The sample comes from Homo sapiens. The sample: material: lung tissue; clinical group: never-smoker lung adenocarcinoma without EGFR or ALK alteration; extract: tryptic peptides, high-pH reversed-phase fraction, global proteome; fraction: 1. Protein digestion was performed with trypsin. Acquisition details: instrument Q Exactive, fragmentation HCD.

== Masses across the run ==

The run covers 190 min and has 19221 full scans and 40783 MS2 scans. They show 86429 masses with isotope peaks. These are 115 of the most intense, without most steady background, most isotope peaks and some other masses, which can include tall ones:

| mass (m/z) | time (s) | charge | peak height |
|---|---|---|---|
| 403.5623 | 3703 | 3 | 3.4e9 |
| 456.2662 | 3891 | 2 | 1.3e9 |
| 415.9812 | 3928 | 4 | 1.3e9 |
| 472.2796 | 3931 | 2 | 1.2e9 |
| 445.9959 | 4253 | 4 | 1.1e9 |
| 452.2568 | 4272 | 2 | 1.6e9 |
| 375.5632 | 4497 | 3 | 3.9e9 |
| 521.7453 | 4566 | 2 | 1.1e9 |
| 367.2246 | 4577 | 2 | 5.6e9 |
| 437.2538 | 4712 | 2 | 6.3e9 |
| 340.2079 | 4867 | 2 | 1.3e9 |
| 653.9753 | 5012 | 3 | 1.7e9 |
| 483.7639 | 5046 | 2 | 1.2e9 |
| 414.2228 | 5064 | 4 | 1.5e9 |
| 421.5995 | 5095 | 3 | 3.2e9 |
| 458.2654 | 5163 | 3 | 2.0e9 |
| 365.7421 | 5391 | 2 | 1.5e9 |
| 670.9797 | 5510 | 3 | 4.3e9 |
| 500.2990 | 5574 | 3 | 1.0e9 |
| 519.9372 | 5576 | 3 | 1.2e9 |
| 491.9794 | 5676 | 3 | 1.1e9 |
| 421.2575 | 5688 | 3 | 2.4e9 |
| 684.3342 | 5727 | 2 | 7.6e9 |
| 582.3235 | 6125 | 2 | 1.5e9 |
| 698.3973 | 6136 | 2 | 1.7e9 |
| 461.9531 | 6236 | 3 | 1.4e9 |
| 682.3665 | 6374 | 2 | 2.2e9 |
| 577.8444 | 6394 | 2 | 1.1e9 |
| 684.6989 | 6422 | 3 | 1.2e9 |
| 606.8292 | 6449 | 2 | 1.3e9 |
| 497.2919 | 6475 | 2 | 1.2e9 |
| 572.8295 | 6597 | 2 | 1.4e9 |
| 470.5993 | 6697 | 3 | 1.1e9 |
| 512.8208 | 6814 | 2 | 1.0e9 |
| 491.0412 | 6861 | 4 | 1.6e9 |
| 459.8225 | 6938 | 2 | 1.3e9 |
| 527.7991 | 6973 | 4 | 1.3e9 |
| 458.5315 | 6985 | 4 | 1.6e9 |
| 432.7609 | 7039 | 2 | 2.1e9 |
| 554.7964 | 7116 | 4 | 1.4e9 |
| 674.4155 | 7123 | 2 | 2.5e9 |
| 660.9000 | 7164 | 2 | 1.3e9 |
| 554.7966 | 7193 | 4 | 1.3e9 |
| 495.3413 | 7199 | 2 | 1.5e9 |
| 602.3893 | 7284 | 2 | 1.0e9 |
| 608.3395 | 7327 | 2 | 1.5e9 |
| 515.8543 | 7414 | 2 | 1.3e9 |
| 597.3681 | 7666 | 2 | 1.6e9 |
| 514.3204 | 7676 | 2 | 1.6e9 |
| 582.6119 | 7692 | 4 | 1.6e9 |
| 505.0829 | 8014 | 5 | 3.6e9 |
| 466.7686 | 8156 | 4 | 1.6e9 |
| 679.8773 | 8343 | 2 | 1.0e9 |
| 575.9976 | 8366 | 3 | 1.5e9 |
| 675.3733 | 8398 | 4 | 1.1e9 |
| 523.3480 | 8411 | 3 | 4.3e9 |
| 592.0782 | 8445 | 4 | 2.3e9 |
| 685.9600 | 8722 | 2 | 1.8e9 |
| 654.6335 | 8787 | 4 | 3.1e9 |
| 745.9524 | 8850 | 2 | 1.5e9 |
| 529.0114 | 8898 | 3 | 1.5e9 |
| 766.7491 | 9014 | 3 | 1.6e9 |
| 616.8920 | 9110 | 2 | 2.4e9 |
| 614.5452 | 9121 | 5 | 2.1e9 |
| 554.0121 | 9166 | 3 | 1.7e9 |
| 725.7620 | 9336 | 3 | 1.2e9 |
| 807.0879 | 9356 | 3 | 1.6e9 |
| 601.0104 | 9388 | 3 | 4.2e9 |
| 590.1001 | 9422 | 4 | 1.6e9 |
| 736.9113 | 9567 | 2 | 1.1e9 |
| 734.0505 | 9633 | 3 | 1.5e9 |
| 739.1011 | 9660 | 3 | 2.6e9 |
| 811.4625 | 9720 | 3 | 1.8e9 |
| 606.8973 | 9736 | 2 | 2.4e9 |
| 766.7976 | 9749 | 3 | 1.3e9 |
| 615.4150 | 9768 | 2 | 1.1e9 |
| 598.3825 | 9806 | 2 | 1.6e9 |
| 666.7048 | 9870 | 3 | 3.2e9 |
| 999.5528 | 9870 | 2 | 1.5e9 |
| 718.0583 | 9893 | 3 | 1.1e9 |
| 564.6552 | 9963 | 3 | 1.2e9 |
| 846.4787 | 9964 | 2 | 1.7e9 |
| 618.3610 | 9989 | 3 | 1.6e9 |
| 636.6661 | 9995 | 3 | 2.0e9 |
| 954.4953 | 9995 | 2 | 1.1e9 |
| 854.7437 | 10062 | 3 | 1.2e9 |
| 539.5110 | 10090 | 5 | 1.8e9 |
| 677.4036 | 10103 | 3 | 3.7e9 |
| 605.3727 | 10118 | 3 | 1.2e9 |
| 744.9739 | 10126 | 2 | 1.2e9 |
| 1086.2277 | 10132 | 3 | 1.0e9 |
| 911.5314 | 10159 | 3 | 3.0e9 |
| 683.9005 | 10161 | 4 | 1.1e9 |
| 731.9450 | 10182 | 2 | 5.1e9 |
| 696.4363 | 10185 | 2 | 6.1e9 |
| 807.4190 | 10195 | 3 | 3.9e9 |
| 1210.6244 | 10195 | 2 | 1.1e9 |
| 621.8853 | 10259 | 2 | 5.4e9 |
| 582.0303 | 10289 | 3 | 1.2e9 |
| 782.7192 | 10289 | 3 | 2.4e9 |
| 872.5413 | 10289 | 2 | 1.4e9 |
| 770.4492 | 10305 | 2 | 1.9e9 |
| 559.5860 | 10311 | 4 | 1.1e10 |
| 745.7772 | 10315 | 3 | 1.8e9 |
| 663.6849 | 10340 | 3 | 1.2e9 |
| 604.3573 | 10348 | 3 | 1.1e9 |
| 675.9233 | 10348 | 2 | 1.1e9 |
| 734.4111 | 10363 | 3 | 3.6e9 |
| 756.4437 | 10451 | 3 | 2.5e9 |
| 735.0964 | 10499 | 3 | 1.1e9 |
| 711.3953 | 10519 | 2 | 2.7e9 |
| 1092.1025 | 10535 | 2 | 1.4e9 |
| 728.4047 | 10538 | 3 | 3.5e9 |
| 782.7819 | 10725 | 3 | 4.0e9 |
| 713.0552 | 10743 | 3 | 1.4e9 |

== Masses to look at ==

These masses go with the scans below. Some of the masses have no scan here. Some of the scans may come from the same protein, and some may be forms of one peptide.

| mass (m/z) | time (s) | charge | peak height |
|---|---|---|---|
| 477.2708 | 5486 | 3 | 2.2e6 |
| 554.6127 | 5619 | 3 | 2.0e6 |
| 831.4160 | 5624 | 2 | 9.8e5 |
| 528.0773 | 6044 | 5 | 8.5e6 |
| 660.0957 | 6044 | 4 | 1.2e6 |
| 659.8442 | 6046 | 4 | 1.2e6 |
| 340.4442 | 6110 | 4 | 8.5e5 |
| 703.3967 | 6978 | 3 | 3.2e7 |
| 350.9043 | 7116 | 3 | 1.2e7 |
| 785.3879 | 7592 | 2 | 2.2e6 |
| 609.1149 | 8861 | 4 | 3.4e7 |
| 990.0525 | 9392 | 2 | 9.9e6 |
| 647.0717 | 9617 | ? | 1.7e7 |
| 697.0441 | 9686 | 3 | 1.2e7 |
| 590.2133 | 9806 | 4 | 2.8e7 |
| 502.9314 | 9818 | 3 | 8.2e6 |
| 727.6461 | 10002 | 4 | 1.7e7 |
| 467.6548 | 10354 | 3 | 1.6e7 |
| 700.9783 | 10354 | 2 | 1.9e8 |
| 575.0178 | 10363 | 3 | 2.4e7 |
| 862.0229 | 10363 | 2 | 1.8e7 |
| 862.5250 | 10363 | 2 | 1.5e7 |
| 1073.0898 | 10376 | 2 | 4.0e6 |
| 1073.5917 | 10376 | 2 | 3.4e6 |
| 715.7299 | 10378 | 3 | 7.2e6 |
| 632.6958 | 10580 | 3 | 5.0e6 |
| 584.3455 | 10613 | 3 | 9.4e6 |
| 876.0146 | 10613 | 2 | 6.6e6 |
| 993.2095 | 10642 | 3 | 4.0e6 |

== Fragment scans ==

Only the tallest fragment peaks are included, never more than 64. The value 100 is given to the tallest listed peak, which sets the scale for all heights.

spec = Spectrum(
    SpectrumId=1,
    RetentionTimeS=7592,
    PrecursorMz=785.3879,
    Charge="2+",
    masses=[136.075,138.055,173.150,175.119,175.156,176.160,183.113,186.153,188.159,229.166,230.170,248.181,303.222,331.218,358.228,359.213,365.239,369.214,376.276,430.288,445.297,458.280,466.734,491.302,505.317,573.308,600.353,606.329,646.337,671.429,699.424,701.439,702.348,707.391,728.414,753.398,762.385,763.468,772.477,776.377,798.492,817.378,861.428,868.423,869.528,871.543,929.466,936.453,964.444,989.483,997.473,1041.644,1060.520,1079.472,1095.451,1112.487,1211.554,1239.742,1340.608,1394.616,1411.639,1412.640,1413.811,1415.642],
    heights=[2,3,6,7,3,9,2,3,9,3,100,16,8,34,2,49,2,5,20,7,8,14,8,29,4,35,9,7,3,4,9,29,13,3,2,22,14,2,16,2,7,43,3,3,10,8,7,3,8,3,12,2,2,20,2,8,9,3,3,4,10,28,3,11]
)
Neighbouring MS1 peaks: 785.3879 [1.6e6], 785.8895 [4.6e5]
Identified fragments: 376.276 = y1 | 491.302 = y2 | 606.329 = y3 | 753.398 = y4 | 868.423 = y5 | 997.473 = y6 | 1112.487 = y7 | 1211.554 = y8 | 359.213 = b1 | 458.280 = b2 | 573.308 = b3 | 702.348 = b4 | 817.378 = b5 | 964.444 = b6 | 1079.472 = b7 | 331.218 = a1 | 430.288 = a2 | 936.453 = a6 | 776.377 = precursor-18^2+ | 230.170 = tag ion
Peptide: (+229.16)-EVDEDFDS(+27.99)K(+229.16)
Assignment confidence: 90%

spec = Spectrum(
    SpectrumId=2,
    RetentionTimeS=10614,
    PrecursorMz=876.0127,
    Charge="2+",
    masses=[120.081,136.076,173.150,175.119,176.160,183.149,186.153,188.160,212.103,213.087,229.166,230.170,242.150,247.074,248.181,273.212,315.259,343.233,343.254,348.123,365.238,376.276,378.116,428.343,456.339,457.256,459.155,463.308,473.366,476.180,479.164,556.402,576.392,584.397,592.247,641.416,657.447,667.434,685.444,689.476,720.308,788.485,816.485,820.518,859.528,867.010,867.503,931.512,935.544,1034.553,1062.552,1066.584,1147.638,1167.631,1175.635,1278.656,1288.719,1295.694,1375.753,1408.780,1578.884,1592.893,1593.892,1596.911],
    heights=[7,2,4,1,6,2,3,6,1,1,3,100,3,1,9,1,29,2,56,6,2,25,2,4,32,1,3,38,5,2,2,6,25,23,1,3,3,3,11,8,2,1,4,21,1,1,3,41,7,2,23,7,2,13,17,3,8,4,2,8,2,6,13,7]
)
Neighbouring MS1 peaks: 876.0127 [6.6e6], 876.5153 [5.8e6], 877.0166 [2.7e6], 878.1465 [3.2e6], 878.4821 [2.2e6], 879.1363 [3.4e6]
Identified fragments: 376.276 = y1 | 463.308 = y2 | 576.392 = y3 | 689.476 = y4 | 820.518 = y5 | 935.544 = y6 | 1066.584 = y7 | 1167.631 = y8 | 1295.694 = y9 | 1408.780 = y10 | 343.254 = b1 | 456.339 = b2 | 584.397 = b3 | 685.444 = b4 | 816.485 = b5 | 931.512 = b6 | 1062.552 = b7 | 1175.635 = b8 | 1288.719 = b9 | 1375.753 = b10 | 1278.656 = y9-17 | 667.434 = b4-18 | 315.259 = a1 | 428.343 = a2 | 556.402 = a3 | 657.447 = a4 | 788.485 = a5 | 1034.553 = a7 | 1147.638 = a8 | 867.010 = precursor-18^2+ | 867.503 = precursor-17^2+ | 242.150 = int LQ | 247.074 = int MD | 348.123 = int TMD | 378.116 = int MDM | 476.180 = int QTMD | 479.164 = int TMDM | 230.170 = tag ion
Peptide: (+229.16)-LLQTMDMIISK(+229.16)
Assignment confidence: 99%

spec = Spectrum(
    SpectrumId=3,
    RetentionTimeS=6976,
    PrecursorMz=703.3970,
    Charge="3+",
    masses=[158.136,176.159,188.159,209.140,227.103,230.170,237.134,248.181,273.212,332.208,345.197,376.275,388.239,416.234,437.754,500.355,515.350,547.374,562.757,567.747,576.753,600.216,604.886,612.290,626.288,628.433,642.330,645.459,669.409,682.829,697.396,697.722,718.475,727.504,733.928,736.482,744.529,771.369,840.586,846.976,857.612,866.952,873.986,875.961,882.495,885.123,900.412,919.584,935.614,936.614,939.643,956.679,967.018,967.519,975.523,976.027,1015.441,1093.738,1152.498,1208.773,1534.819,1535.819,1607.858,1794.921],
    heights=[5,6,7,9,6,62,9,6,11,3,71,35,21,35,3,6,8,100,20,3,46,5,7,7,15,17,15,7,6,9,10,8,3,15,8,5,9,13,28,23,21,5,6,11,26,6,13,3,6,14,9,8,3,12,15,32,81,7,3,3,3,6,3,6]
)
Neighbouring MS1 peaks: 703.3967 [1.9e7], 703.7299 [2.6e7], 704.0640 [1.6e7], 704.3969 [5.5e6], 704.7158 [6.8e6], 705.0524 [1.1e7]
Identified fragments: -
Peptide: unidentified

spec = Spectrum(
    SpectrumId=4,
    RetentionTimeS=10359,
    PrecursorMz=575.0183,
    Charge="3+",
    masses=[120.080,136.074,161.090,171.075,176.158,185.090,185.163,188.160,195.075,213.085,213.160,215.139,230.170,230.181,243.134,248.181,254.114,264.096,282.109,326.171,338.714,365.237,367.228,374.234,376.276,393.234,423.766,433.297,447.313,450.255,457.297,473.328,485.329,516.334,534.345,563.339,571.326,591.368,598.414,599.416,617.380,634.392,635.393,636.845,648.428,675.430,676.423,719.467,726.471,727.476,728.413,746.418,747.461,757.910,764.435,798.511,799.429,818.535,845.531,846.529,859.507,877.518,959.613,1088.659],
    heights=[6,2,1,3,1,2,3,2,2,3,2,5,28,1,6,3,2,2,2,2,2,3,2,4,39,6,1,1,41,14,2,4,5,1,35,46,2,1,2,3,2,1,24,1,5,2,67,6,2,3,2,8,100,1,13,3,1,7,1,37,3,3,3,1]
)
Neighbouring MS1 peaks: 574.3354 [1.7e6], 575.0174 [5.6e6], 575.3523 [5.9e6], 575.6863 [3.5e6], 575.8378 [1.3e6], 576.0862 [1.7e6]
Identified fragments: 376.276 = y1 | 447.313 = y2 | 534.345 = y3 | 635.393 = y4 | 764.435 = y5 | 877.518 = y6 | 393.234 = b1 | 450.255 = b2 | 563.339 = b3 | 676.423 = b4 | 747.461 = b5 | 846.529 = b6 | 959.613 = b7 | 1088.659 = b8 | 516.334 = y3-18 | 617.380 = y4-18 | 746.418 = y5-18 | 859.507 = y6-18 | 365.237 = a1 | 648.428 = a4 | 719.467 = a5 | 818.535 = a6 | 185.163 = int VL-28 | 213.160 = int VL | 215.139 = int LE-28 | 243.134 = int LE | 136.074 = immonium Y | 230.170 = tag ion
Peptide: (+229.16)-YGLLAVLETSAK(+229.16)
Assignment confidence: 99%

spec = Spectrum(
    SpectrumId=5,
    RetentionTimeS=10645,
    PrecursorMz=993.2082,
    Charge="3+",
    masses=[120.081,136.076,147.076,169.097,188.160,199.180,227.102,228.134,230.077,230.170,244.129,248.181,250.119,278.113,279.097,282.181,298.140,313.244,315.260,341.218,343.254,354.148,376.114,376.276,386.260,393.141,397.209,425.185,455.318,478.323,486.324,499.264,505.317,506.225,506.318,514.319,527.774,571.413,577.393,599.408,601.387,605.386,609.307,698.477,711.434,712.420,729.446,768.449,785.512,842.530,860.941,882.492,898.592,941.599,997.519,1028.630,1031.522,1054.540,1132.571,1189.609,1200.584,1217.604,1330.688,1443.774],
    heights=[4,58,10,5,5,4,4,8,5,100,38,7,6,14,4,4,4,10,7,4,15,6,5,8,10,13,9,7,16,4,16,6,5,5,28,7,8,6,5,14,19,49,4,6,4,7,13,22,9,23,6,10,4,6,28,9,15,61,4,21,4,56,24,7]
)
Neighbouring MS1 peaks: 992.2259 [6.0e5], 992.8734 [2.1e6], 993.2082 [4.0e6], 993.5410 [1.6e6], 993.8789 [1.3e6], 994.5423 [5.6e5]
Identified fragments: 147.076 = y1 | 244.129 = y2 | 601.387 = y3 | 729.446 = y4 | 842.530 = y5 | 941.599 = y6 | 1028.630 = y7 | 343.254 = b1 | 506.318 = b2 | 605.386 = b3 | 768.449 = b4 | 882.492 = b5 | 997.519 = b6 | 1054.540 = b7 | 1217.604 = b8 | 1330.688 = b9 | 1443.774 = b10 | 227.102 = y2-17 | 711.434 = y4-18 | 712.420 = y4-17 | 1200.584 = b8-17 | 315.260 = a1 | 478.323 = a2 | 577.393 = a3 | 1189.609 = a8 | 228.134 = int LN | 230.077 = int ND | 250.119 = int YN-28 | 278.113 = int YN | 279.097 = int YD | 341.218 = int LLN | 393.141 = int YND | 455.318 = int K(+229.16)P | 486.324 = int QK(+229.16) | 506.225 = int LNYD | 599.408 = int LQK(+229.16) | 698.477 = int VLQK(+229.16) | 136.076 = immonium Y | 230.170 = tag ion
Peptide: (+229.16)-LYVYNDGYLLNYDLSVLQK(+229.16)PQ picked at isotope +1
Assignment confidence: 98%

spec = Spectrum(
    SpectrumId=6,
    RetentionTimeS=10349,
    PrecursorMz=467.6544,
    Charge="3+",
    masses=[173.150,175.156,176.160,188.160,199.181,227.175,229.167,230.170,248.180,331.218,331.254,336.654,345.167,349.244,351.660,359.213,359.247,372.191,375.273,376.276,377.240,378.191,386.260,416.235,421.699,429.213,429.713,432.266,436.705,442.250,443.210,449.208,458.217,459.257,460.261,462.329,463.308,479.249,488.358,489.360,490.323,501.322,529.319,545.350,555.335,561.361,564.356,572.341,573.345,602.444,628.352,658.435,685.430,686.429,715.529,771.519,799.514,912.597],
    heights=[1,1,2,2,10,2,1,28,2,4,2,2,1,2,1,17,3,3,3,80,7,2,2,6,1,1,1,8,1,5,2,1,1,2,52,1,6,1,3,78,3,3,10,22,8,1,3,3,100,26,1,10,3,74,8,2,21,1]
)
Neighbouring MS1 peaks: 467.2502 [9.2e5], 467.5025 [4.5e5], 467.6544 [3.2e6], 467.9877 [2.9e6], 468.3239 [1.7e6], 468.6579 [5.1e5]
Identified fragments: 376.276 = y1 | 489.360 = y2 | 602.444 = y3 | 715.529 = y4 | 359.213 = b1 | 460.261 = b2 | 573.345 = b3 | 686.429 = b4 | 799.514 = b5 | 912.597 = b6 | 359.247 = y1-17 | 442.250 = b2-18 | 555.335 = b3-18 | 331.218 = a1 | 432.266 = a2 | 545.350 = a3 | 658.435 = a4 | 771.519 = a5 | 199.181 = int LI-28 | 227.175 = int LI | 230.170 = tag ion
Peptide: (+229.16)-ETLILLLK(+229.16)
Assignment confidence: 99%

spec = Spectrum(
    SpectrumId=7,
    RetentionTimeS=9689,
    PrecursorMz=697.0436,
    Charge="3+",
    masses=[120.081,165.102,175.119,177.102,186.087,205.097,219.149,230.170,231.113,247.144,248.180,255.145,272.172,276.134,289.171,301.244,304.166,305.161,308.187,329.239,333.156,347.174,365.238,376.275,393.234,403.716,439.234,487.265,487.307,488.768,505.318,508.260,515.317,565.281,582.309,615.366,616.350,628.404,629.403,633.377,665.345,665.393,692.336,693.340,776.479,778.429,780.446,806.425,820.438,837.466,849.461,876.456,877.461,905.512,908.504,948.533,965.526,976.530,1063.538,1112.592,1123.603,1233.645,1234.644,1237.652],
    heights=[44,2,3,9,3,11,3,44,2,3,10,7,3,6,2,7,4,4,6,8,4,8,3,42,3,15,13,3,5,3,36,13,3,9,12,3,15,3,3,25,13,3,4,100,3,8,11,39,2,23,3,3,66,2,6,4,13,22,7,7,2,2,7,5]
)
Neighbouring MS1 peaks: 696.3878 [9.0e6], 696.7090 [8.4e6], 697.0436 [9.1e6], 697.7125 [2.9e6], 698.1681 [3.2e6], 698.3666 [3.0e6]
Identified fragments: 376.275 = y1 | 505.318 = y2 | 633.377 = y3 | 780.446 = y4 | 837.466 = y5 | 908.504 = y6 | 965.526 = y7 | 1112.592 = y8 | 393.234 = b1 | 508.260 = b2 | 565.281 = b3 | 693.340 = b4 | 806.425 = b5 | 877.461 = b6 | 976.530 = b7 | 1123.603 = b8 | 487.307 = y2-18 | 615.366 = y3-18 | 616.350 = y3-17 | 308.187 = y3-18^2+ | 820.438 = y5-17 | 1233.645 = b10-18 | 365.238 = a1 | 665.345 = a4 | 778.429 = a5 | 849.461 = a6 | 948.533 = a7 | 177.102 = int FG-28 | 186.087 = int GQ | 205.097 = int FG | 219.149 = int VF-28 | 247.144 = int VF | 276.134 = int FQ | 304.166 = int VFG | 333.156 = int GFQ | 120.081 = immonium F | 230.170 = tag ion | 1234.644 = b10-18 13C
Peptide: (+229.16)-YDGQIAVFGAGFQEK(+229.16) picked at isotope +1
Assignment confidence: 99%

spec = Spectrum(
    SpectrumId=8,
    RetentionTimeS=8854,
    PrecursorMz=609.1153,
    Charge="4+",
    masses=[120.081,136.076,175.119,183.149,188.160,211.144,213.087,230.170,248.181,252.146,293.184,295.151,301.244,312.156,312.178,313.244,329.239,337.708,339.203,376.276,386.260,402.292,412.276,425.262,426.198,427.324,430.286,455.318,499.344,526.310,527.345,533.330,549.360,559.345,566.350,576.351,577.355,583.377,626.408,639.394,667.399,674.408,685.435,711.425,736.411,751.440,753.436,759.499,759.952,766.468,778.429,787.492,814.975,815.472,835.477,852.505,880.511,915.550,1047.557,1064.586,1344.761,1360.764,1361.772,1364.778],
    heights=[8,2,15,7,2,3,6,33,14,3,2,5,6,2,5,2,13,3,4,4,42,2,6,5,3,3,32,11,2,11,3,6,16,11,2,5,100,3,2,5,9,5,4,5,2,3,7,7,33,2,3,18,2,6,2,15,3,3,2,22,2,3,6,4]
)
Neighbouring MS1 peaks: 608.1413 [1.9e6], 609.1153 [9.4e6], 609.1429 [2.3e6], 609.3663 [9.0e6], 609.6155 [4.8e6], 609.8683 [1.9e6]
Identified fragments: 175.119 = y1 | 312.178 = y2 | 425.262 = y3 | 526.310 = y4 | 639.394 = y5 | 753.436 = y6 | 852.505 = y7 | 1064.586 = y9 | 711.425 = y10^2+ | 759.952 = y11^2+ | 329.239 = b1 | 430.286 = b2 | 577.355 = b3 | 674.408 = b4 | 787.492 = b5 | 915.550 = b6 | 685.435 = b8^2+ | 295.151 = y2-17 | 736.411 = y6-17 | 835.477 = y7-17 | 1047.557 = y9-17 | 751.440 = y11-17^2+ | 814.975 = y12-18^2+ | 815.472 = y12-17^2+ | 412.276 = b2-18 | 559.345 = b3-18 | 301.244 = a1 | 402.292 = a2 | 549.360 = a3 | 759.499 = a5 | 183.149 = int PL-28 | 211.144 = int PL | 213.087 = int PD | 312.156 = int PDV | 339.203 = int PLQ | 426.198 = int PDVN | 427.324 = int PK(+229.16)-28 | 455.318 = int PK(+229.16) | 583.377 = int QPK(+229.16) | 667.399 = int PK(+229.16)PD | 766.468 = int PK(+229.16)PDV | 880.511 = int PK(+229.16)PDVN | 120.081 = immonium F | 230.170 = tag ion
Peptide: (+229.16)-VTFPLQPK(+229.16)PDVNLTIHR
Assignment confidence: 99%

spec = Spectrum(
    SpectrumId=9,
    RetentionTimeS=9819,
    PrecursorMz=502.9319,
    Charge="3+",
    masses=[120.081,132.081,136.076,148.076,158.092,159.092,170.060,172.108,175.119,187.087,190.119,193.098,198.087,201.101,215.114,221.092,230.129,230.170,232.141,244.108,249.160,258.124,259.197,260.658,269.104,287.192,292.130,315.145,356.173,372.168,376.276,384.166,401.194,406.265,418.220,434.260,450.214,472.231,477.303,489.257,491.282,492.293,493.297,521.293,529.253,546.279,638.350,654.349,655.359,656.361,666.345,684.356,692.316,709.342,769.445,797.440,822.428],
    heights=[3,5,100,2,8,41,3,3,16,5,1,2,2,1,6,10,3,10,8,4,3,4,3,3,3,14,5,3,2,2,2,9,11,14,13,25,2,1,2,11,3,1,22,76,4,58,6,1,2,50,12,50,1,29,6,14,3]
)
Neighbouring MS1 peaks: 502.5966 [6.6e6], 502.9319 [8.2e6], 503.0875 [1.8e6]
Identified fragments: 175.119 = y1 | 232.141 = y2 | 418.220 = y3 | 489.257 = y4 | 546.279 = y5 | 709.342 = y6 | 822.428 = y7 | 287.192 = b1 | 434.260 = b2 | 521.293 = b3 | 684.356 = b4 | 797.440 = b5 | 158.092 = y1-17 | 215.114 = y2-17 | 401.194 = y3-17 | 201.101 = y3-17^2+ | 472.231 = y4-17 | 529.253 = y5-17 | 692.316 = y6-17 | 666.345 = b4-18 | 259.197 = a1 | 406.265 = a2 | 493.297 = a3 | 656.361 = a4 | 769.445 = a5 | 193.098 = int YG-28 | 221.092 = int YG | 230.129 = int AW-28 | 244.108 = int WG | 258.124 = int AW | 292.130 = int YGA | 315.145 = int GAW | 372.168 = int GAWG | 120.081 = immonium F | 136.076 = immonium Y | 159.092 = immonium W | 230.170 = tag ion
Peptide: (+229.16)-GFSYLYGAWGR picked at isotope +1
Assignment confidence: 99%

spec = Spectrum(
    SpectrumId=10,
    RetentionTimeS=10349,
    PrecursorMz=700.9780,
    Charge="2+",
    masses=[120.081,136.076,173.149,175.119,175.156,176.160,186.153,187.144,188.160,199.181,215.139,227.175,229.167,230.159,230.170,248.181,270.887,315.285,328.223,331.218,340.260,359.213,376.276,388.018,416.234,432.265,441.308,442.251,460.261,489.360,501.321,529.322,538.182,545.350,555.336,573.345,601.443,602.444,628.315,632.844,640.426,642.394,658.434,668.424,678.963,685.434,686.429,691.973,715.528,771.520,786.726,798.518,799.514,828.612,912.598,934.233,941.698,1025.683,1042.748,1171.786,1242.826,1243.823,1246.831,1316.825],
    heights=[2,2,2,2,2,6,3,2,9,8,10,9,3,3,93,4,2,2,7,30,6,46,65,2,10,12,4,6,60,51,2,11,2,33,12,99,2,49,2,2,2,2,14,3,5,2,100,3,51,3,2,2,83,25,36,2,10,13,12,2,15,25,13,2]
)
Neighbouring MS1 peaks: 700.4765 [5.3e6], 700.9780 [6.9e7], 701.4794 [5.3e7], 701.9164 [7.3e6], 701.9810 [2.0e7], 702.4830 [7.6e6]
The same neutral mass as scan 6, in a different charge state and at about the same time. Recurring here: that scan's b3, b4, b5, b6, y1, y2, y3 and y4.
Identified fragments: 376.276 = y1 | 489.360 = y2 | 602.444 = y3 | 715.528 = y4 | 828.612 = y5 | 941.698 = y6 | 1042.748 = y7 | 359.213 = b1 | 460.261 = b2 | 573.345 = b3 | 686.429 = b4 | 799.514 = b5 | 912.598 = b6 | 1025.683 = b7 | 442.251 = b2-18 | 555.336 = b3-18 | 668.424 = b4-18 | 331.218 = a1 | 432.265 = a2 | 545.350 = a3 | 658.434 = a4 | 771.520 = a5 | 691.973 = precursor-18^2+ | 187.144 = int TL-28 | 199.181 = int LI-28 | 215.139 = int TL | 227.175 = int LI | 328.223 = int TLI | 340.260 = int LIL | 441.308 = int TLIL | 230.170 = tag ion
Peptide: (+229.16)-ETLILLLK(+229.16)
Assignment confidence: 99%

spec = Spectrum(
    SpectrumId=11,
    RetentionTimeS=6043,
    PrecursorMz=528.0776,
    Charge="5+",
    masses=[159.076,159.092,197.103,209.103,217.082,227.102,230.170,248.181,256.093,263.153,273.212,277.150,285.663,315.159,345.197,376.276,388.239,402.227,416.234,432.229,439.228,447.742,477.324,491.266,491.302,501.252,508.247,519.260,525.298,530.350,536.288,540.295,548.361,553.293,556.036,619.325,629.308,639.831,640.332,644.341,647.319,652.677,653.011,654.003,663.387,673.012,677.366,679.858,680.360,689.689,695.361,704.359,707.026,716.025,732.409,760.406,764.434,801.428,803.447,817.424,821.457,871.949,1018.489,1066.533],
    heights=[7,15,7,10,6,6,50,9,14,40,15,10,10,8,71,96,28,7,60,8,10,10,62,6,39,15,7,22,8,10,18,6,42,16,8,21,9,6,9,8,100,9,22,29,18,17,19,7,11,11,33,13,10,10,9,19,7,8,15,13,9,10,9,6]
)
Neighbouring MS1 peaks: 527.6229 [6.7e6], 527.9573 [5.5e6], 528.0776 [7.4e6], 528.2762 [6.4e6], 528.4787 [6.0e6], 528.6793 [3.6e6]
Identified fragments: 376.276 = y1 | 491.302 = y2 | 677.366 = y4 | 1018.489 = y7 | 644.341 = y9^2+ | 679.858 = y10^2+ | 871.949 = y13^2+ | 652.677 = y15^3+ | 695.361 = y16^3+ | 345.197 = b1 | 416.234 = b2 | 553.293 = b3 | 277.150 = b3^2+ | 447.742 = b6^2+ | 639.831 = b9^2+ | 540.295 = b12^3+ | 654.003 = b15^3+ | 673.012 = b16^3+ | 716.025 = b17^3+ | 439.228 = b6-17^2+ | 801.428 = b12-17^2+ | 388.239 = a2 | 525.298 = a3 | 209.103 = int AH | 227.102 = int PE | 159.092 = immonium W | 230.170 = tag ion | 640.332 = b9^2+ 13C | 653.011 = y15^3+ 13C | 680.360 = y10^2+ 13C
Peptide: (+229.16)-DAHQGRPTWALRPEDGEDK(+229.16)
Assignment confidence: 99%

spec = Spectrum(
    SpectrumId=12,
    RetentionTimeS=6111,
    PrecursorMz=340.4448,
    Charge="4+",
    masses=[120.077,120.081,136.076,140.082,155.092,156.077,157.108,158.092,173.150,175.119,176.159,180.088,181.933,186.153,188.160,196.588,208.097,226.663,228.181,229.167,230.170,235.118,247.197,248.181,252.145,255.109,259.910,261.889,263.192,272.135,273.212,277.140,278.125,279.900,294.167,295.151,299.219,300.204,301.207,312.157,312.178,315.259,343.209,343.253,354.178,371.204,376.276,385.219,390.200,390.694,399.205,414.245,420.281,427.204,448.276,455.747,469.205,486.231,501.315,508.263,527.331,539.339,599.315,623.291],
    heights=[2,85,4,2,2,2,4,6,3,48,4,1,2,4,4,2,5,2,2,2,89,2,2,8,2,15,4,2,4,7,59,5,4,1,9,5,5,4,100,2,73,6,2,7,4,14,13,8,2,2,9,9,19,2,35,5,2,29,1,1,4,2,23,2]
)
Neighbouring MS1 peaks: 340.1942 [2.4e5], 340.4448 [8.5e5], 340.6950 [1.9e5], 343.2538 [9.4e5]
Identified fragments: 175.119 = y1 | 312.178 = y2 | 427.204 = y3 | 399.205 = y6^2+ | 455.747 = y7^2+ | 301.207 = b1 | 448.276 = b2 | 157.108 = y1-18 | 158.092 = y1-17 | 294.167 = y2-18 | 295.151 = y2-17 | 508.263 = y4-18 | 390.200 = y6-18^2+ | 390.694 = y6-17^2+ | 273.212 = a1 | 420.281 = a2 | 272.135 = int DR | 371.204 = int DRV | 385.219 = int LDR | 486.231 = int DRVD | 120.081 = immonium F | 230.170 = tag ion
Peptide: (+229.16)-AFLDRVDHR picked at isotope +1
Assignment confidence: 99%

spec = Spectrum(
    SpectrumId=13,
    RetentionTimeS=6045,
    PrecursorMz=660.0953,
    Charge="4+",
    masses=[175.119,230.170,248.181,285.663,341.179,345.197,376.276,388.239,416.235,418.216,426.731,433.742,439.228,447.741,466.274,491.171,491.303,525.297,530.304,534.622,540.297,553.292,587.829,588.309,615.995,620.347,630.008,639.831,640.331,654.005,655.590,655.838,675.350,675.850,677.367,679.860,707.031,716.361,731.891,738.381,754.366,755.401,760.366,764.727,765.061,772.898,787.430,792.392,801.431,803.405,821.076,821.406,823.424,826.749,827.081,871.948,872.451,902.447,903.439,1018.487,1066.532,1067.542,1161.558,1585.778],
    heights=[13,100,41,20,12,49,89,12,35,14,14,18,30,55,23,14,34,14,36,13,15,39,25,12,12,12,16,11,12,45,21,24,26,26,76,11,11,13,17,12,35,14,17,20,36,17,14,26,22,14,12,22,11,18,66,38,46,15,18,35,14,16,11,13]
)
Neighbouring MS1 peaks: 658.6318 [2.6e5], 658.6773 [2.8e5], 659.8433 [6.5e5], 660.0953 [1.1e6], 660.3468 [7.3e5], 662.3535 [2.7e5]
Identified fragments: 376.276 = y1 | 491.303 = y2 | 620.347 = y3 | 677.367 = y4 | 792.392 = y5 | 1018.487 = y7 | 679.860 = y10^2+ | 772.898 = y11^2+ | 823.424 = y12^2+ | 871.948 = y13^2+ | 764.727 = y18^3+ | 345.197 = b1 | 416.235 = b2 | 553.292 = b3 | 341.179 = b4^2+ | 447.741 = b6^2+ | 639.831 = b9^2+ | 675.350 = b10^2+ | 731.891 = b11^2+ | 540.297 = b12^3+ | 654.005 = b15^3+ | 754.366 = b18^3+ | 439.228 = b6-17^2+ | 801.431 = b12-17^2+ | 388.239 = a2 | 525.297 = a3 | 655.590 = precursor-17^4+ | 230.170 = tag ion | 640.331 = b9^2+ 13C | 655.838 = precursor-17^4+ 13C | 675.850 = b10^2+ 13C | 765.061 = y18^3+ 13C | 872.451 = y13^2+ 13C
Peptide: (+229.16)-DAHQGRPTWALRPEDGEDK(+229.16) picked at isotope +1
Assignment confidence: 99%

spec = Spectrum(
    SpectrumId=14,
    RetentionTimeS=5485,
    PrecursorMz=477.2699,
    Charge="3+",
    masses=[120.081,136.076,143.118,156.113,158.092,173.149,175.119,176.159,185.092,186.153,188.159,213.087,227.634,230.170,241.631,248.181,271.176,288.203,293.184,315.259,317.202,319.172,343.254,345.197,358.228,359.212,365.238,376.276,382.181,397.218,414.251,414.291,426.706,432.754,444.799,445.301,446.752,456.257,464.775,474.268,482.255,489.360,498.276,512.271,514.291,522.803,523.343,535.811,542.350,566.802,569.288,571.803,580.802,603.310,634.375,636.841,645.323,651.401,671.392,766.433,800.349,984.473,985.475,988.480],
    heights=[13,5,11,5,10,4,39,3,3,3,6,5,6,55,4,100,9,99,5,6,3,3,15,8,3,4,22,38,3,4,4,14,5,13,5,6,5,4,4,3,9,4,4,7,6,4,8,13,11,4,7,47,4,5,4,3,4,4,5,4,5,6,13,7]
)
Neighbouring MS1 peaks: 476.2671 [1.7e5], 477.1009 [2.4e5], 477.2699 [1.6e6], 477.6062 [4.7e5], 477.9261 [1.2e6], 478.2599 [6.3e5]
Identified fragments: 175.119 = y1 | 288.203 = y2 | 474.268 = y4 | 603.310 = y5 | 343.254 = b1 | 414.291 = b2 | 542.350 = b3 | 671.392 = b4 | 414.251 = b5^2+ | 514.291 = b7^2+ | 571.803 = b8^2+ | 158.092 = y1-17 | 271.176 = y2-17 | 456.257 = y4-18 | 315.259 = a1 | 230.170 = tag ion
Peptide: (+229.16)-LAQEREADLR
Assignment confidence: 99%

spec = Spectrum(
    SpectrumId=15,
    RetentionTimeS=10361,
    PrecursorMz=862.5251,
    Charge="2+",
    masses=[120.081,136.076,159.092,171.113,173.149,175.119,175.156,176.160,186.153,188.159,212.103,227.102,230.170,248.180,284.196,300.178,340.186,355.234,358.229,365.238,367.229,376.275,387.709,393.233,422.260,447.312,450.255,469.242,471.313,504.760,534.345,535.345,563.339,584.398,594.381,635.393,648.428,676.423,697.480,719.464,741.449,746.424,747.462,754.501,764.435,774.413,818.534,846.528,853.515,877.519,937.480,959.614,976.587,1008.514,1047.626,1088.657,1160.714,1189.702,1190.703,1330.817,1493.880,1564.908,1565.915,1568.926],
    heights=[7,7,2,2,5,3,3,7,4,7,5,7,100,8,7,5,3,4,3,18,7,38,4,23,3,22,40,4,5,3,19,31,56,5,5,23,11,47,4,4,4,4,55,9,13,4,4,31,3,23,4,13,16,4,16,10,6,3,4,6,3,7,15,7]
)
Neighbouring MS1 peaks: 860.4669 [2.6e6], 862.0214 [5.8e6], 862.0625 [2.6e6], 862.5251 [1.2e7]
Identified fragments: 376.275 = y1 | 447.312 = y2 | 534.345 = y3 | 635.393 = y4 | 764.435 = y5 | 877.519 = y6 | 976.587 = y7 | 1047.626 = y8 | 1160.714 = y9 | 1330.817 = y11 | 393.233 = b1 | 450.255 = b2 | 563.339 = b3 | 676.423 = b4 | 747.462 = b5 | 846.528 = b6 | 959.614 = b7 | 1088.657 = b8 | 1189.702 = b9 | 746.424 = y5-18 | 365.238 = a1 | 422.260 = a2 | 535.345 = a3 | 648.428 = a4 | 719.464 = a5 | 818.534 = a6 | 853.515 = precursor-17^2+ | 171.113 = int GL | 284.196 = int GLL | 355.234 = int GLLA | 136.076 = immonium Y | 230.170 = tag ion | 1190.703 = b9 13C
Peptide: (+229.16)-YGLLAVLETSAK(+229.16) picked at isotope +1
Assignment confidence: 99%

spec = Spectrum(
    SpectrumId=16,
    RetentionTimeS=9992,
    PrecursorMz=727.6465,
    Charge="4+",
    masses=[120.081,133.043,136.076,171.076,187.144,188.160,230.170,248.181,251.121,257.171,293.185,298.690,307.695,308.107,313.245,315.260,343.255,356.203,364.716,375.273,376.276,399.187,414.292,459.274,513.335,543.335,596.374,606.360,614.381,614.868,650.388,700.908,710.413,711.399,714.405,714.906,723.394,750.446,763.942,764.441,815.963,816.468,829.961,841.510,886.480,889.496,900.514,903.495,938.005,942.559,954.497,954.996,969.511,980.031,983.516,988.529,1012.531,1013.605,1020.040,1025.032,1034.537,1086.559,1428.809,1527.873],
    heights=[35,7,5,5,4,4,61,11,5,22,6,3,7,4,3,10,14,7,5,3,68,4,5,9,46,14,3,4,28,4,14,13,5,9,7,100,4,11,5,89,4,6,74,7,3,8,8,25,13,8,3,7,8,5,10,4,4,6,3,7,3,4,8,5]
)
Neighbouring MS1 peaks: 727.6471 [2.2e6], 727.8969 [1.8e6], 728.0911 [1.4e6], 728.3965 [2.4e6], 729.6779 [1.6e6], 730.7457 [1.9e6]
Identified fragments: 376.276 = y1 | 513.335 = y2 | 257.171 = y2^2+ | 307.695 = y3^2+ | 364.716 = y4^2+ | 841.510 = y5 | 942.559 = y6 | 343.255 = b1 | 414.292 = b2 | 543.335 = b3 | 459.274 = b6^2+ | 614.868 = b9^2+ | 650.388 = b10^2+ | 1428.809 = b11 | 714.906 = b11^2+ | 1527.873 = b12 | 764.441 = b12^2+ | 829.961 = b13^2+ | 903.495 = b14^2+ | 983.516 = b15^2+ | 596.374 = y3-18 | 298.690 = y3-18^2+ | 710.413 = y4-18 | 711.399 = y4-17 | 356.203 = y4-17^2+ | 900.514 = b6-17 | 1013.605 = b7-17 | 1025.032 = b16-18^2+ | 315.260 = a1 | 723.394 = precursor-17^4+ | 308.107 = int FC(+57.02) | 399.187 = int PTAE | 120.081 = immonium F | 133.043 = immonium C(cam) | 230.170 = tag ion
Peptide: (+229.16)-IAEAFRLPTAEVMFC(+57.02)TLNTHK(+229.16)
Assignment confidence: 99%

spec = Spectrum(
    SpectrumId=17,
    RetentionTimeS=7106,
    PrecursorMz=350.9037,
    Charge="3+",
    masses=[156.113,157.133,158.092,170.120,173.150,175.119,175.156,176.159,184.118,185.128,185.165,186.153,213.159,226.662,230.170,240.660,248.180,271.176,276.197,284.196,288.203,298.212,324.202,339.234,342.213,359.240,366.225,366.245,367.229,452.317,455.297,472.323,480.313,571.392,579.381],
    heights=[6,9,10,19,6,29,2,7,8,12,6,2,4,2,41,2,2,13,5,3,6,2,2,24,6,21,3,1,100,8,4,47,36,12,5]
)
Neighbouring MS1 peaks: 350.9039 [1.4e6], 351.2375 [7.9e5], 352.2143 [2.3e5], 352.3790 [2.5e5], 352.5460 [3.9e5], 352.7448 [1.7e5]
Identified fragments: 175.119 = y1 | 288.203 = y2 | 359.240 = y3 | 472.323 = y4 | 571.392 = y5 | 367.229 = b1 | 184.118 = b1^2+ | 480.313 = b2 | 240.660 = b2^2+ | 579.381 = b3 | 158.092 = y1-17 | 271.176 = y2-17 | 342.213 = y3-17 | 455.297 = y4-17 | 339.234 = a1 | 452.317 = a2 | 157.133 = int LA-28 | 185.128 = int LA | 185.165 = int LV-28 | 213.159 = int LV | 284.196 = int VLA | 298.212 = int LAL | 230.170 = tag ion
Peptide: (+229.16)-HLVLALR
Assignment confidence: 99%

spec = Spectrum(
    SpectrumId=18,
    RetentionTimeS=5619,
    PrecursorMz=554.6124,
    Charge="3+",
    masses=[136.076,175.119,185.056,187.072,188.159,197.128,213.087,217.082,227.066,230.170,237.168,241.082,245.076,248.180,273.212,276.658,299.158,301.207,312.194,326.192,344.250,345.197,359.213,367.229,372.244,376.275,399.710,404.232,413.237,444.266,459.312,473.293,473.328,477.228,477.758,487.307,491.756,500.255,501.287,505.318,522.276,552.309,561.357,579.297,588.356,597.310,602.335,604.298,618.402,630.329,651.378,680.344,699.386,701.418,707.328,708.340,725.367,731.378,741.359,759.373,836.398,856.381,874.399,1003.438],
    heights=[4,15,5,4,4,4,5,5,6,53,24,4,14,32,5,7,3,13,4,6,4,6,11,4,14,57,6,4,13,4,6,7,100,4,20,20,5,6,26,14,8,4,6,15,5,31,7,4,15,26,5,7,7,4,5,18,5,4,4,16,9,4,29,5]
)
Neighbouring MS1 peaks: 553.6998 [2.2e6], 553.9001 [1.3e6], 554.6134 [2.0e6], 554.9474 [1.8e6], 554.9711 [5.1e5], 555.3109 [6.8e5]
Identified fragments: 376.275 = y1 | 473.328 = y2 | 237.168 = y2^2+ | 588.356 = y3 | 301.207 = b1 | 372.244 = b2 | 501.287 = b3 | 630.329 = b4 | 759.373 = b5 | 874.399 = b6 | 1003.438 = b7 | 741.359 = b5-18 | 856.381 = b6-18 | 273.212 = a1 | 344.250 = a2 | 473.293 = a3 | 602.335 = a4 | 731.378 = a5 | 187.072 = int AD | 213.087 = int DP | 217.082 = int ED-28 | 227.066 = int ED-18 | 245.076 = int ED | 230.170 = tag ion
Peptide: (+229.16)-AAEEEDEADPK(+229.16)
Assignment confidence: 99%

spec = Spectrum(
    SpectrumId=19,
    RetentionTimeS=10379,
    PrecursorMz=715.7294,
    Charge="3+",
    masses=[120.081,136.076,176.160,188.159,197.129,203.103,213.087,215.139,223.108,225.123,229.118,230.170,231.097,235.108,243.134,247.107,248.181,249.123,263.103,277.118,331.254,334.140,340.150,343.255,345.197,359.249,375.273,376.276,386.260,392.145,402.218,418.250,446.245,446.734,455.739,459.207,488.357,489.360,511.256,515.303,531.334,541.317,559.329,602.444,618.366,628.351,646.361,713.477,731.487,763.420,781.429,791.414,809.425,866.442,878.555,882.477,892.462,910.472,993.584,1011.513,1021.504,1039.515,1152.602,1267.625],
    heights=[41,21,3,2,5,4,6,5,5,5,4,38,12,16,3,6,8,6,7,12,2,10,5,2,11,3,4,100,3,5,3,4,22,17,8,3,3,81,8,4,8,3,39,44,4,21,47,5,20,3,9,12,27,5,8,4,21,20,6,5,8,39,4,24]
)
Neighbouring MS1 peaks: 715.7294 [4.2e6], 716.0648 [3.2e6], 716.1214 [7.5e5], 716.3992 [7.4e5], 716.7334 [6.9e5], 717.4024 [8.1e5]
Identified fragments: 376.276 = y1 | 489.360 = y2 | 602.444 = y3 | 731.487 = y4 | 878.555 = y5 | 993.584 = y6 | 345.197 = b1 | 446.245 = b2 | 559.329 = b3 | 646.361 = b4 | 809.425 = b5 | 910.472 = b6 | 1039.515 = b7 | 1152.602 = b8 | 1267.625 = b9 | 359.249 = y1-17 | 713.477 = y4-18 | 541.317 = b3-18 | 628.351 = b4-18 | 791.414 = b5-18 | 892.462 = b6-18 | 1021.504 = b7-18 | 418.250 = a2 | 531.334 = a3 | 618.366 = a4 | 781.429 = a5 | 882.477 = a6 | 1011.513 = a7 | 197.129 = int TI-18 | 203.103 = int TE-28 | 213.087 = int TE-18 | 215.139 = int TI | 225.123 = int EL-18 | 229.118 = int LD | 231.097 = int TE | 235.108 = int DF-28 | 243.134 = int EL | 249.123 = int FE-28 | 263.103 = int DF | 277.118 = int FE | 392.145 = int DFE | 459.207 = int TELD | 120.081 = immonium F | 136.076 = immonium Y | 230.170 = tag ion
Peptide: (+229.16)-DTISYTELDFELIK(+229.16)
Assignment confidence: 99%

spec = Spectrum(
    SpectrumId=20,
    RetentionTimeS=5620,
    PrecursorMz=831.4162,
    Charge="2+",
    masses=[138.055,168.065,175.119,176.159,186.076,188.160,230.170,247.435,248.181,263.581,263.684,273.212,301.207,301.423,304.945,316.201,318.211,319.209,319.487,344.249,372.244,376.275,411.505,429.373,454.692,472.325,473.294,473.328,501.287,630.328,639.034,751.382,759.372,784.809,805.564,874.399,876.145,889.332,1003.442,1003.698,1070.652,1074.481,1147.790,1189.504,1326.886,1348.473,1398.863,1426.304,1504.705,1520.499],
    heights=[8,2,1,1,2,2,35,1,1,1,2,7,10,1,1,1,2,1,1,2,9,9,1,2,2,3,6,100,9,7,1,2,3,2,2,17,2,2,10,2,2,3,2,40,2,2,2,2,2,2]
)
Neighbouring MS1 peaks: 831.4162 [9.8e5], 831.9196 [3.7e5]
The same neutral mass as scan 18, at another charge and at about the same time. Recurring here: scan 18's b2, b3, b4, b5, b6, b7, y1 and y2.
Identified fragments: 376.275 = y1 | 473.328 = y2 | 301.207 = b1 | 372.244 = b2 | 501.287 = b3 | 630.328 = b4 | 759.372 = b5 | 874.399 = b6 | 1003.442 = b7 | 1074.481 = b8 | 1189.504 = b9 | 273.212 = a1 | 344.249 = a2 | 473.294 = a3 | 230.170 = tag ion
Peptide: (+229.16)-AAEEEDEADPK(+229.16)
Assignment confidence: 99%

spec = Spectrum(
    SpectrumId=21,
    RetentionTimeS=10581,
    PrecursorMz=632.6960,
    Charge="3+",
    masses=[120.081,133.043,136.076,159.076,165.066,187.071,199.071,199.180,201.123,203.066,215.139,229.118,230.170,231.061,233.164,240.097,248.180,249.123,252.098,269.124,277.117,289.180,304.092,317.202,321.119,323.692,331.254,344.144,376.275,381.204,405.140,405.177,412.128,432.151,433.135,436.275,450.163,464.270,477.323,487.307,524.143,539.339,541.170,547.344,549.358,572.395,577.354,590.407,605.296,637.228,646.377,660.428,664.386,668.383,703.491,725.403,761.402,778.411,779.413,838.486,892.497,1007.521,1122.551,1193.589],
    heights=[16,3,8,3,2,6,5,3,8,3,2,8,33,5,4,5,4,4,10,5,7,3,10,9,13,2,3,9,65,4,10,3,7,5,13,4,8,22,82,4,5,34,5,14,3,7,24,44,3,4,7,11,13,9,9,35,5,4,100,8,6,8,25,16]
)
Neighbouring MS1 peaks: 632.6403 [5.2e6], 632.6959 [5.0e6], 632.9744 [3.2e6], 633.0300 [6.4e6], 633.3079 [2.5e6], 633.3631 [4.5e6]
Identified fragments: 376.275 = y1 | 477.323 = y2 | 590.407 = y3 | 703.491 = y4 | 317.202 = b1 | 464.270 = b2 | 577.354 = b3 | 664.386 = b4 | 779.413 = b5 | 892.497 = b6 | 1007.521 = b7 | 1122.551 = b8 | 1193.589 = b9 | 572.395 = y3-18 | 646.377 = b4-18 | 761.402 = b5-18 | 436.275 = a2 | 549.358 = a3 | 159.076 = int DA-28 | 187.071 = int DA | 201.123 = int LS | 203.066 = int SD | 215.139 = int LT | 229.118 = int DI | 231.061 = int DD | 344.144 = int DID | 120.081 = immonium F | 230.170 = tag ion
Peptide: (+229.16)-SFLSDIDDALLTK(+229.16)
Assignment confidence: 99%

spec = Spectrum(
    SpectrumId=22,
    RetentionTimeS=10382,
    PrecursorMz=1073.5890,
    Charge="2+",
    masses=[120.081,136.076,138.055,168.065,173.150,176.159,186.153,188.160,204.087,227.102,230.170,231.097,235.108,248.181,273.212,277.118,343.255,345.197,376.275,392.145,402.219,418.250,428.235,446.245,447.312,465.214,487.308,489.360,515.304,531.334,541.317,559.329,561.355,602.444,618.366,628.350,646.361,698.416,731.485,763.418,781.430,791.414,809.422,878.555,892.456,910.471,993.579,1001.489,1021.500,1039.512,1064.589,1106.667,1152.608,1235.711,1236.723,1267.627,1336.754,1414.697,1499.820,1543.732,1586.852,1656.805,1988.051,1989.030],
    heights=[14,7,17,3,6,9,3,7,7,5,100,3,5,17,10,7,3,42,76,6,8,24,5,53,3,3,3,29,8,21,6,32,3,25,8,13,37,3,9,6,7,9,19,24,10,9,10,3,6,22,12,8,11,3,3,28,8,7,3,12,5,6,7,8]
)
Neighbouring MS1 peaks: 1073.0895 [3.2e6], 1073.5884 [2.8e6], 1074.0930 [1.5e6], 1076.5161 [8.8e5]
Identified fragments: 376.275 = y1 | 489.360 = y2 | 602.444 = y3 | 731.485 = y4 | 878.555 = y5 | 993.579 = y6 | 1106.667 = y7 | 1235.711 = y8 | 1336.754 = y9 | 1499.820 = y10 | 1586.852 = y11 | 345.197 = b1 | 446.245 = b2 | 559.329 = b3 | 646.361 = b4 | 809.422 = b5 | 910.471 = b6 | 1039.512 = b7 | 1152.608 = b8 | 1267.627 = b9 | 1414.697 = b10 | 1543.732 = b11 | 428.235 = b2-18 | 541.317 = b3-18 | 628.350 = b4-18 | 791.414 = b5-18 | 892.456 = b6-18 | 1021.500 = b7-18 | 418.250 = a2 | 531.334 = a3 | 618.366 = a4 | 781.430 = a5 | 231.097 = int TE | 277.118 = int FE | 392.145 = int DFE | 120.081 = immonium F | 136.076 = immonium Y | 230.170 = tag ion | 1236.723 = y8 13C
Peptide: (+229.16)-DTISYTELDFELIK(+229.16) picked at isotope +1
Assignment confidence: 99%

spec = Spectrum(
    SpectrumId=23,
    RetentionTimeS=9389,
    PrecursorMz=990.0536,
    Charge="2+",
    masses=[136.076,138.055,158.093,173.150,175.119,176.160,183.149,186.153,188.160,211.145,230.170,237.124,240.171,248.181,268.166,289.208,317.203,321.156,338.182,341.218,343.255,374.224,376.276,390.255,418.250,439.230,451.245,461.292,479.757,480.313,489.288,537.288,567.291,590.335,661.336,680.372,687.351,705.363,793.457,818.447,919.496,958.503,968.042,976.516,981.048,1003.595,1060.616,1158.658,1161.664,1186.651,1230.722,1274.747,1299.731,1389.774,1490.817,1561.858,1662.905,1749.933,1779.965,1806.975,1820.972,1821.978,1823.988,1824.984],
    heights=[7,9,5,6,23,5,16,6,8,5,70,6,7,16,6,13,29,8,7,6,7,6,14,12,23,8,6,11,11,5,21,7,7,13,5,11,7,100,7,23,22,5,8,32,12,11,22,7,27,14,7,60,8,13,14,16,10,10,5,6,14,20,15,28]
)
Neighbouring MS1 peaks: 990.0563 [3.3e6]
Identified fragments: 175.119 = y1 | 338.182 = y2 | 439.230 = y3 | 567.291 = y4 | 680.372 = y5 | 793.457 = y6 | 1003.595 = y8 | 1060.616 = y9 | 1161.664 = y10 | 1274.747 = y11 | 1389.774 = y12 | 1490.817 = y13 | 1561.858 = y14 | 1662.905 = y15 | 317.203 = b1 | 418.250 = b2 | 489.288 = b3 | 590.335 = b4 | 705.363 = b5 | 818.447 = b6 | 919.496 = b7 | 976.516 = b8 | 1186.651 = b10 | 1299.731 = b11 | 158.093 = y1-17 | 321.156 = y2-17 | 687.351 = b5-18 | 958.503 = b8-18 | 289.208 = a1 | 390.255 = a2 | 461.292 = a3 | 1158.658 = a10 | 981.048 = precursor-18^2+ | 183.149 = int PI-28 | 211.145 = int PI | 268.166 = int GPI | 136.076 = immonium Y | 230.170 = tag ion
Peptide: (+229.16)-STATDITGPIILQTYR
Assignment confidence: 99%

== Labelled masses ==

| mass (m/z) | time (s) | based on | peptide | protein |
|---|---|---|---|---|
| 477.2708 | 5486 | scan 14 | (+229.16)-LAQEREADLR | MISP |
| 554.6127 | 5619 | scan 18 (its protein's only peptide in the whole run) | (+229.16)-AAEEEDEADPK(+229.16) | PTMS (rests on one peptide) |
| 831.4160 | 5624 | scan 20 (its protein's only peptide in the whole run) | (+229.16)-AAEEEDEADPK(+229.16) | PTMS (rests on one peptide) |
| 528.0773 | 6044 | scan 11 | (+229.16)-DAHQGRPTWALRPEDGEDK(+229.16) | MISP |
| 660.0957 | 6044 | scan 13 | (+229.16)-DAHQGRPTWALRPEDGEDK(+229.16) picked at isotope +1 | MISP |
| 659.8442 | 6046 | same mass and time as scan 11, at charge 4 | (+229.16)-DAHQGRPTWALRPEDGEDK(+229.16) | MISP |
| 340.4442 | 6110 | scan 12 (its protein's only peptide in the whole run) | (+229.16)-AFLDRVDHR picked at isotope +1 | CFDP1 (rests on one peptide) |
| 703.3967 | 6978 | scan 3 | unknown | - |
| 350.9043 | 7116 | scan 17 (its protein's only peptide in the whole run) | (+229.16)-HLVLALR | NEDD8 (rests on one peptide) |
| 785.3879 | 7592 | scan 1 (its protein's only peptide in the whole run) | (+229.16)-EVDEDFDS(+27.99)K(+229.16) | EFHD2 (rests on one peptide) |
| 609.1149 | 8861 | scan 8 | (+229.16)-VTFPLQPK(+229.16)PDVNLTIHR | VWA5A |
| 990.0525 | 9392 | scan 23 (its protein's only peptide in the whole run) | (+229.16)-STATDITGPIILQTYR | NCF1B (or a close relative) (rests on one peptide) |
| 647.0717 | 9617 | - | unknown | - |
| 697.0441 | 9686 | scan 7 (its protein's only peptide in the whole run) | (+229.16)-YDGQIAVFGAGFQEK(+229.16) picked at isotope +1 | UBA7 (rests on one peptide) |
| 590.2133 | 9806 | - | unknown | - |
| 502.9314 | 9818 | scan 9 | (+229.16)-GFSYLYGAWGR picked at isotope +1 | OLFM4 |
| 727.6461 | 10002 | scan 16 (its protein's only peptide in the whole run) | (+229.16)-IAEAFRLPTAEVMFC(+57.02)TLNTHK(+229.16) | GIPC1 (rests on one peptide) |
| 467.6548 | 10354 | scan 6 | (+229.16)-ETLILLLK(+229.16) | VWA5A |
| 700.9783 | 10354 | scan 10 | (+229.16)-ETLILLLK(+229.16) | VWA5A |
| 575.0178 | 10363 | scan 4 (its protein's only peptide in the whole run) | (+229.16)-YGLLAVLETSAK(+229.16) | RAB19 (rests on one peptide) |
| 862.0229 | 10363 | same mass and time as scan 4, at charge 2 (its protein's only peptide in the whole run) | (+229.16)-YGLLAVLETSAK(+229.16) | RAB19 (rests on one peptide) |
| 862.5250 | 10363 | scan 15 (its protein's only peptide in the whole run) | (+229.16)-YGLLAVLETSAK(+229.16) picked at isotope +1 | RAB19 (rests on one peptide) |
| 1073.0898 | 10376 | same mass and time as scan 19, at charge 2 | (+229.16)-DTISYTELDFELIK(+229.16) | OLFM4 |
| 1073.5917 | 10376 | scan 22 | (+229.16)-DTISYTELDFELIK(+229.16) picked at isotope +1 | OLFM4 |
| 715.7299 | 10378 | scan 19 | (+229.16)-DTISYTELDFELIK(+229.16) | OLFM4 |
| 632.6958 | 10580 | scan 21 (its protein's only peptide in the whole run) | (+229.16)-SFLSDIDDALLTK(+229.16) | ARAP2 (rests on one peptide) |
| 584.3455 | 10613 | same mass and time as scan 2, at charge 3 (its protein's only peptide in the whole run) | (+229.16)-LLQTMDMIISK(+229.16) | GPR89A (rests on one peptide) |
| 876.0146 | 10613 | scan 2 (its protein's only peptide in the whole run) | (+229.16)-LLQTMDMIISK(+229.16) | GPR89A (rests on one peptide) |
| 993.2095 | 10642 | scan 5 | (+229.16)-LYVYNDGYLLNYDLSVLQK(+229.16)PQ picked at isotope +1 | OLFM4 |

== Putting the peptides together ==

- Scans 5, 9, 19 and 22: 3 peptides of Olfactomedin-4 (OLFM4, Q6UX06). These scans cover residues 147-160, 266-276 and 490-510 of its 510 residues.
- Scans 6, 8 and 10: 2 peptides of von Willebrand factor A domain-containing protein 5A (VWA5A, O00534). These scans cover residues 311-318 and 531-547 of its 786 residues.
- Scans 11, 13 and 14: 2 peptides of Mitotic interactor and substrate of PLK1 (MISP, Q8IVT2). These scans cover residues 101-119 and 299-308 of its 679 residues.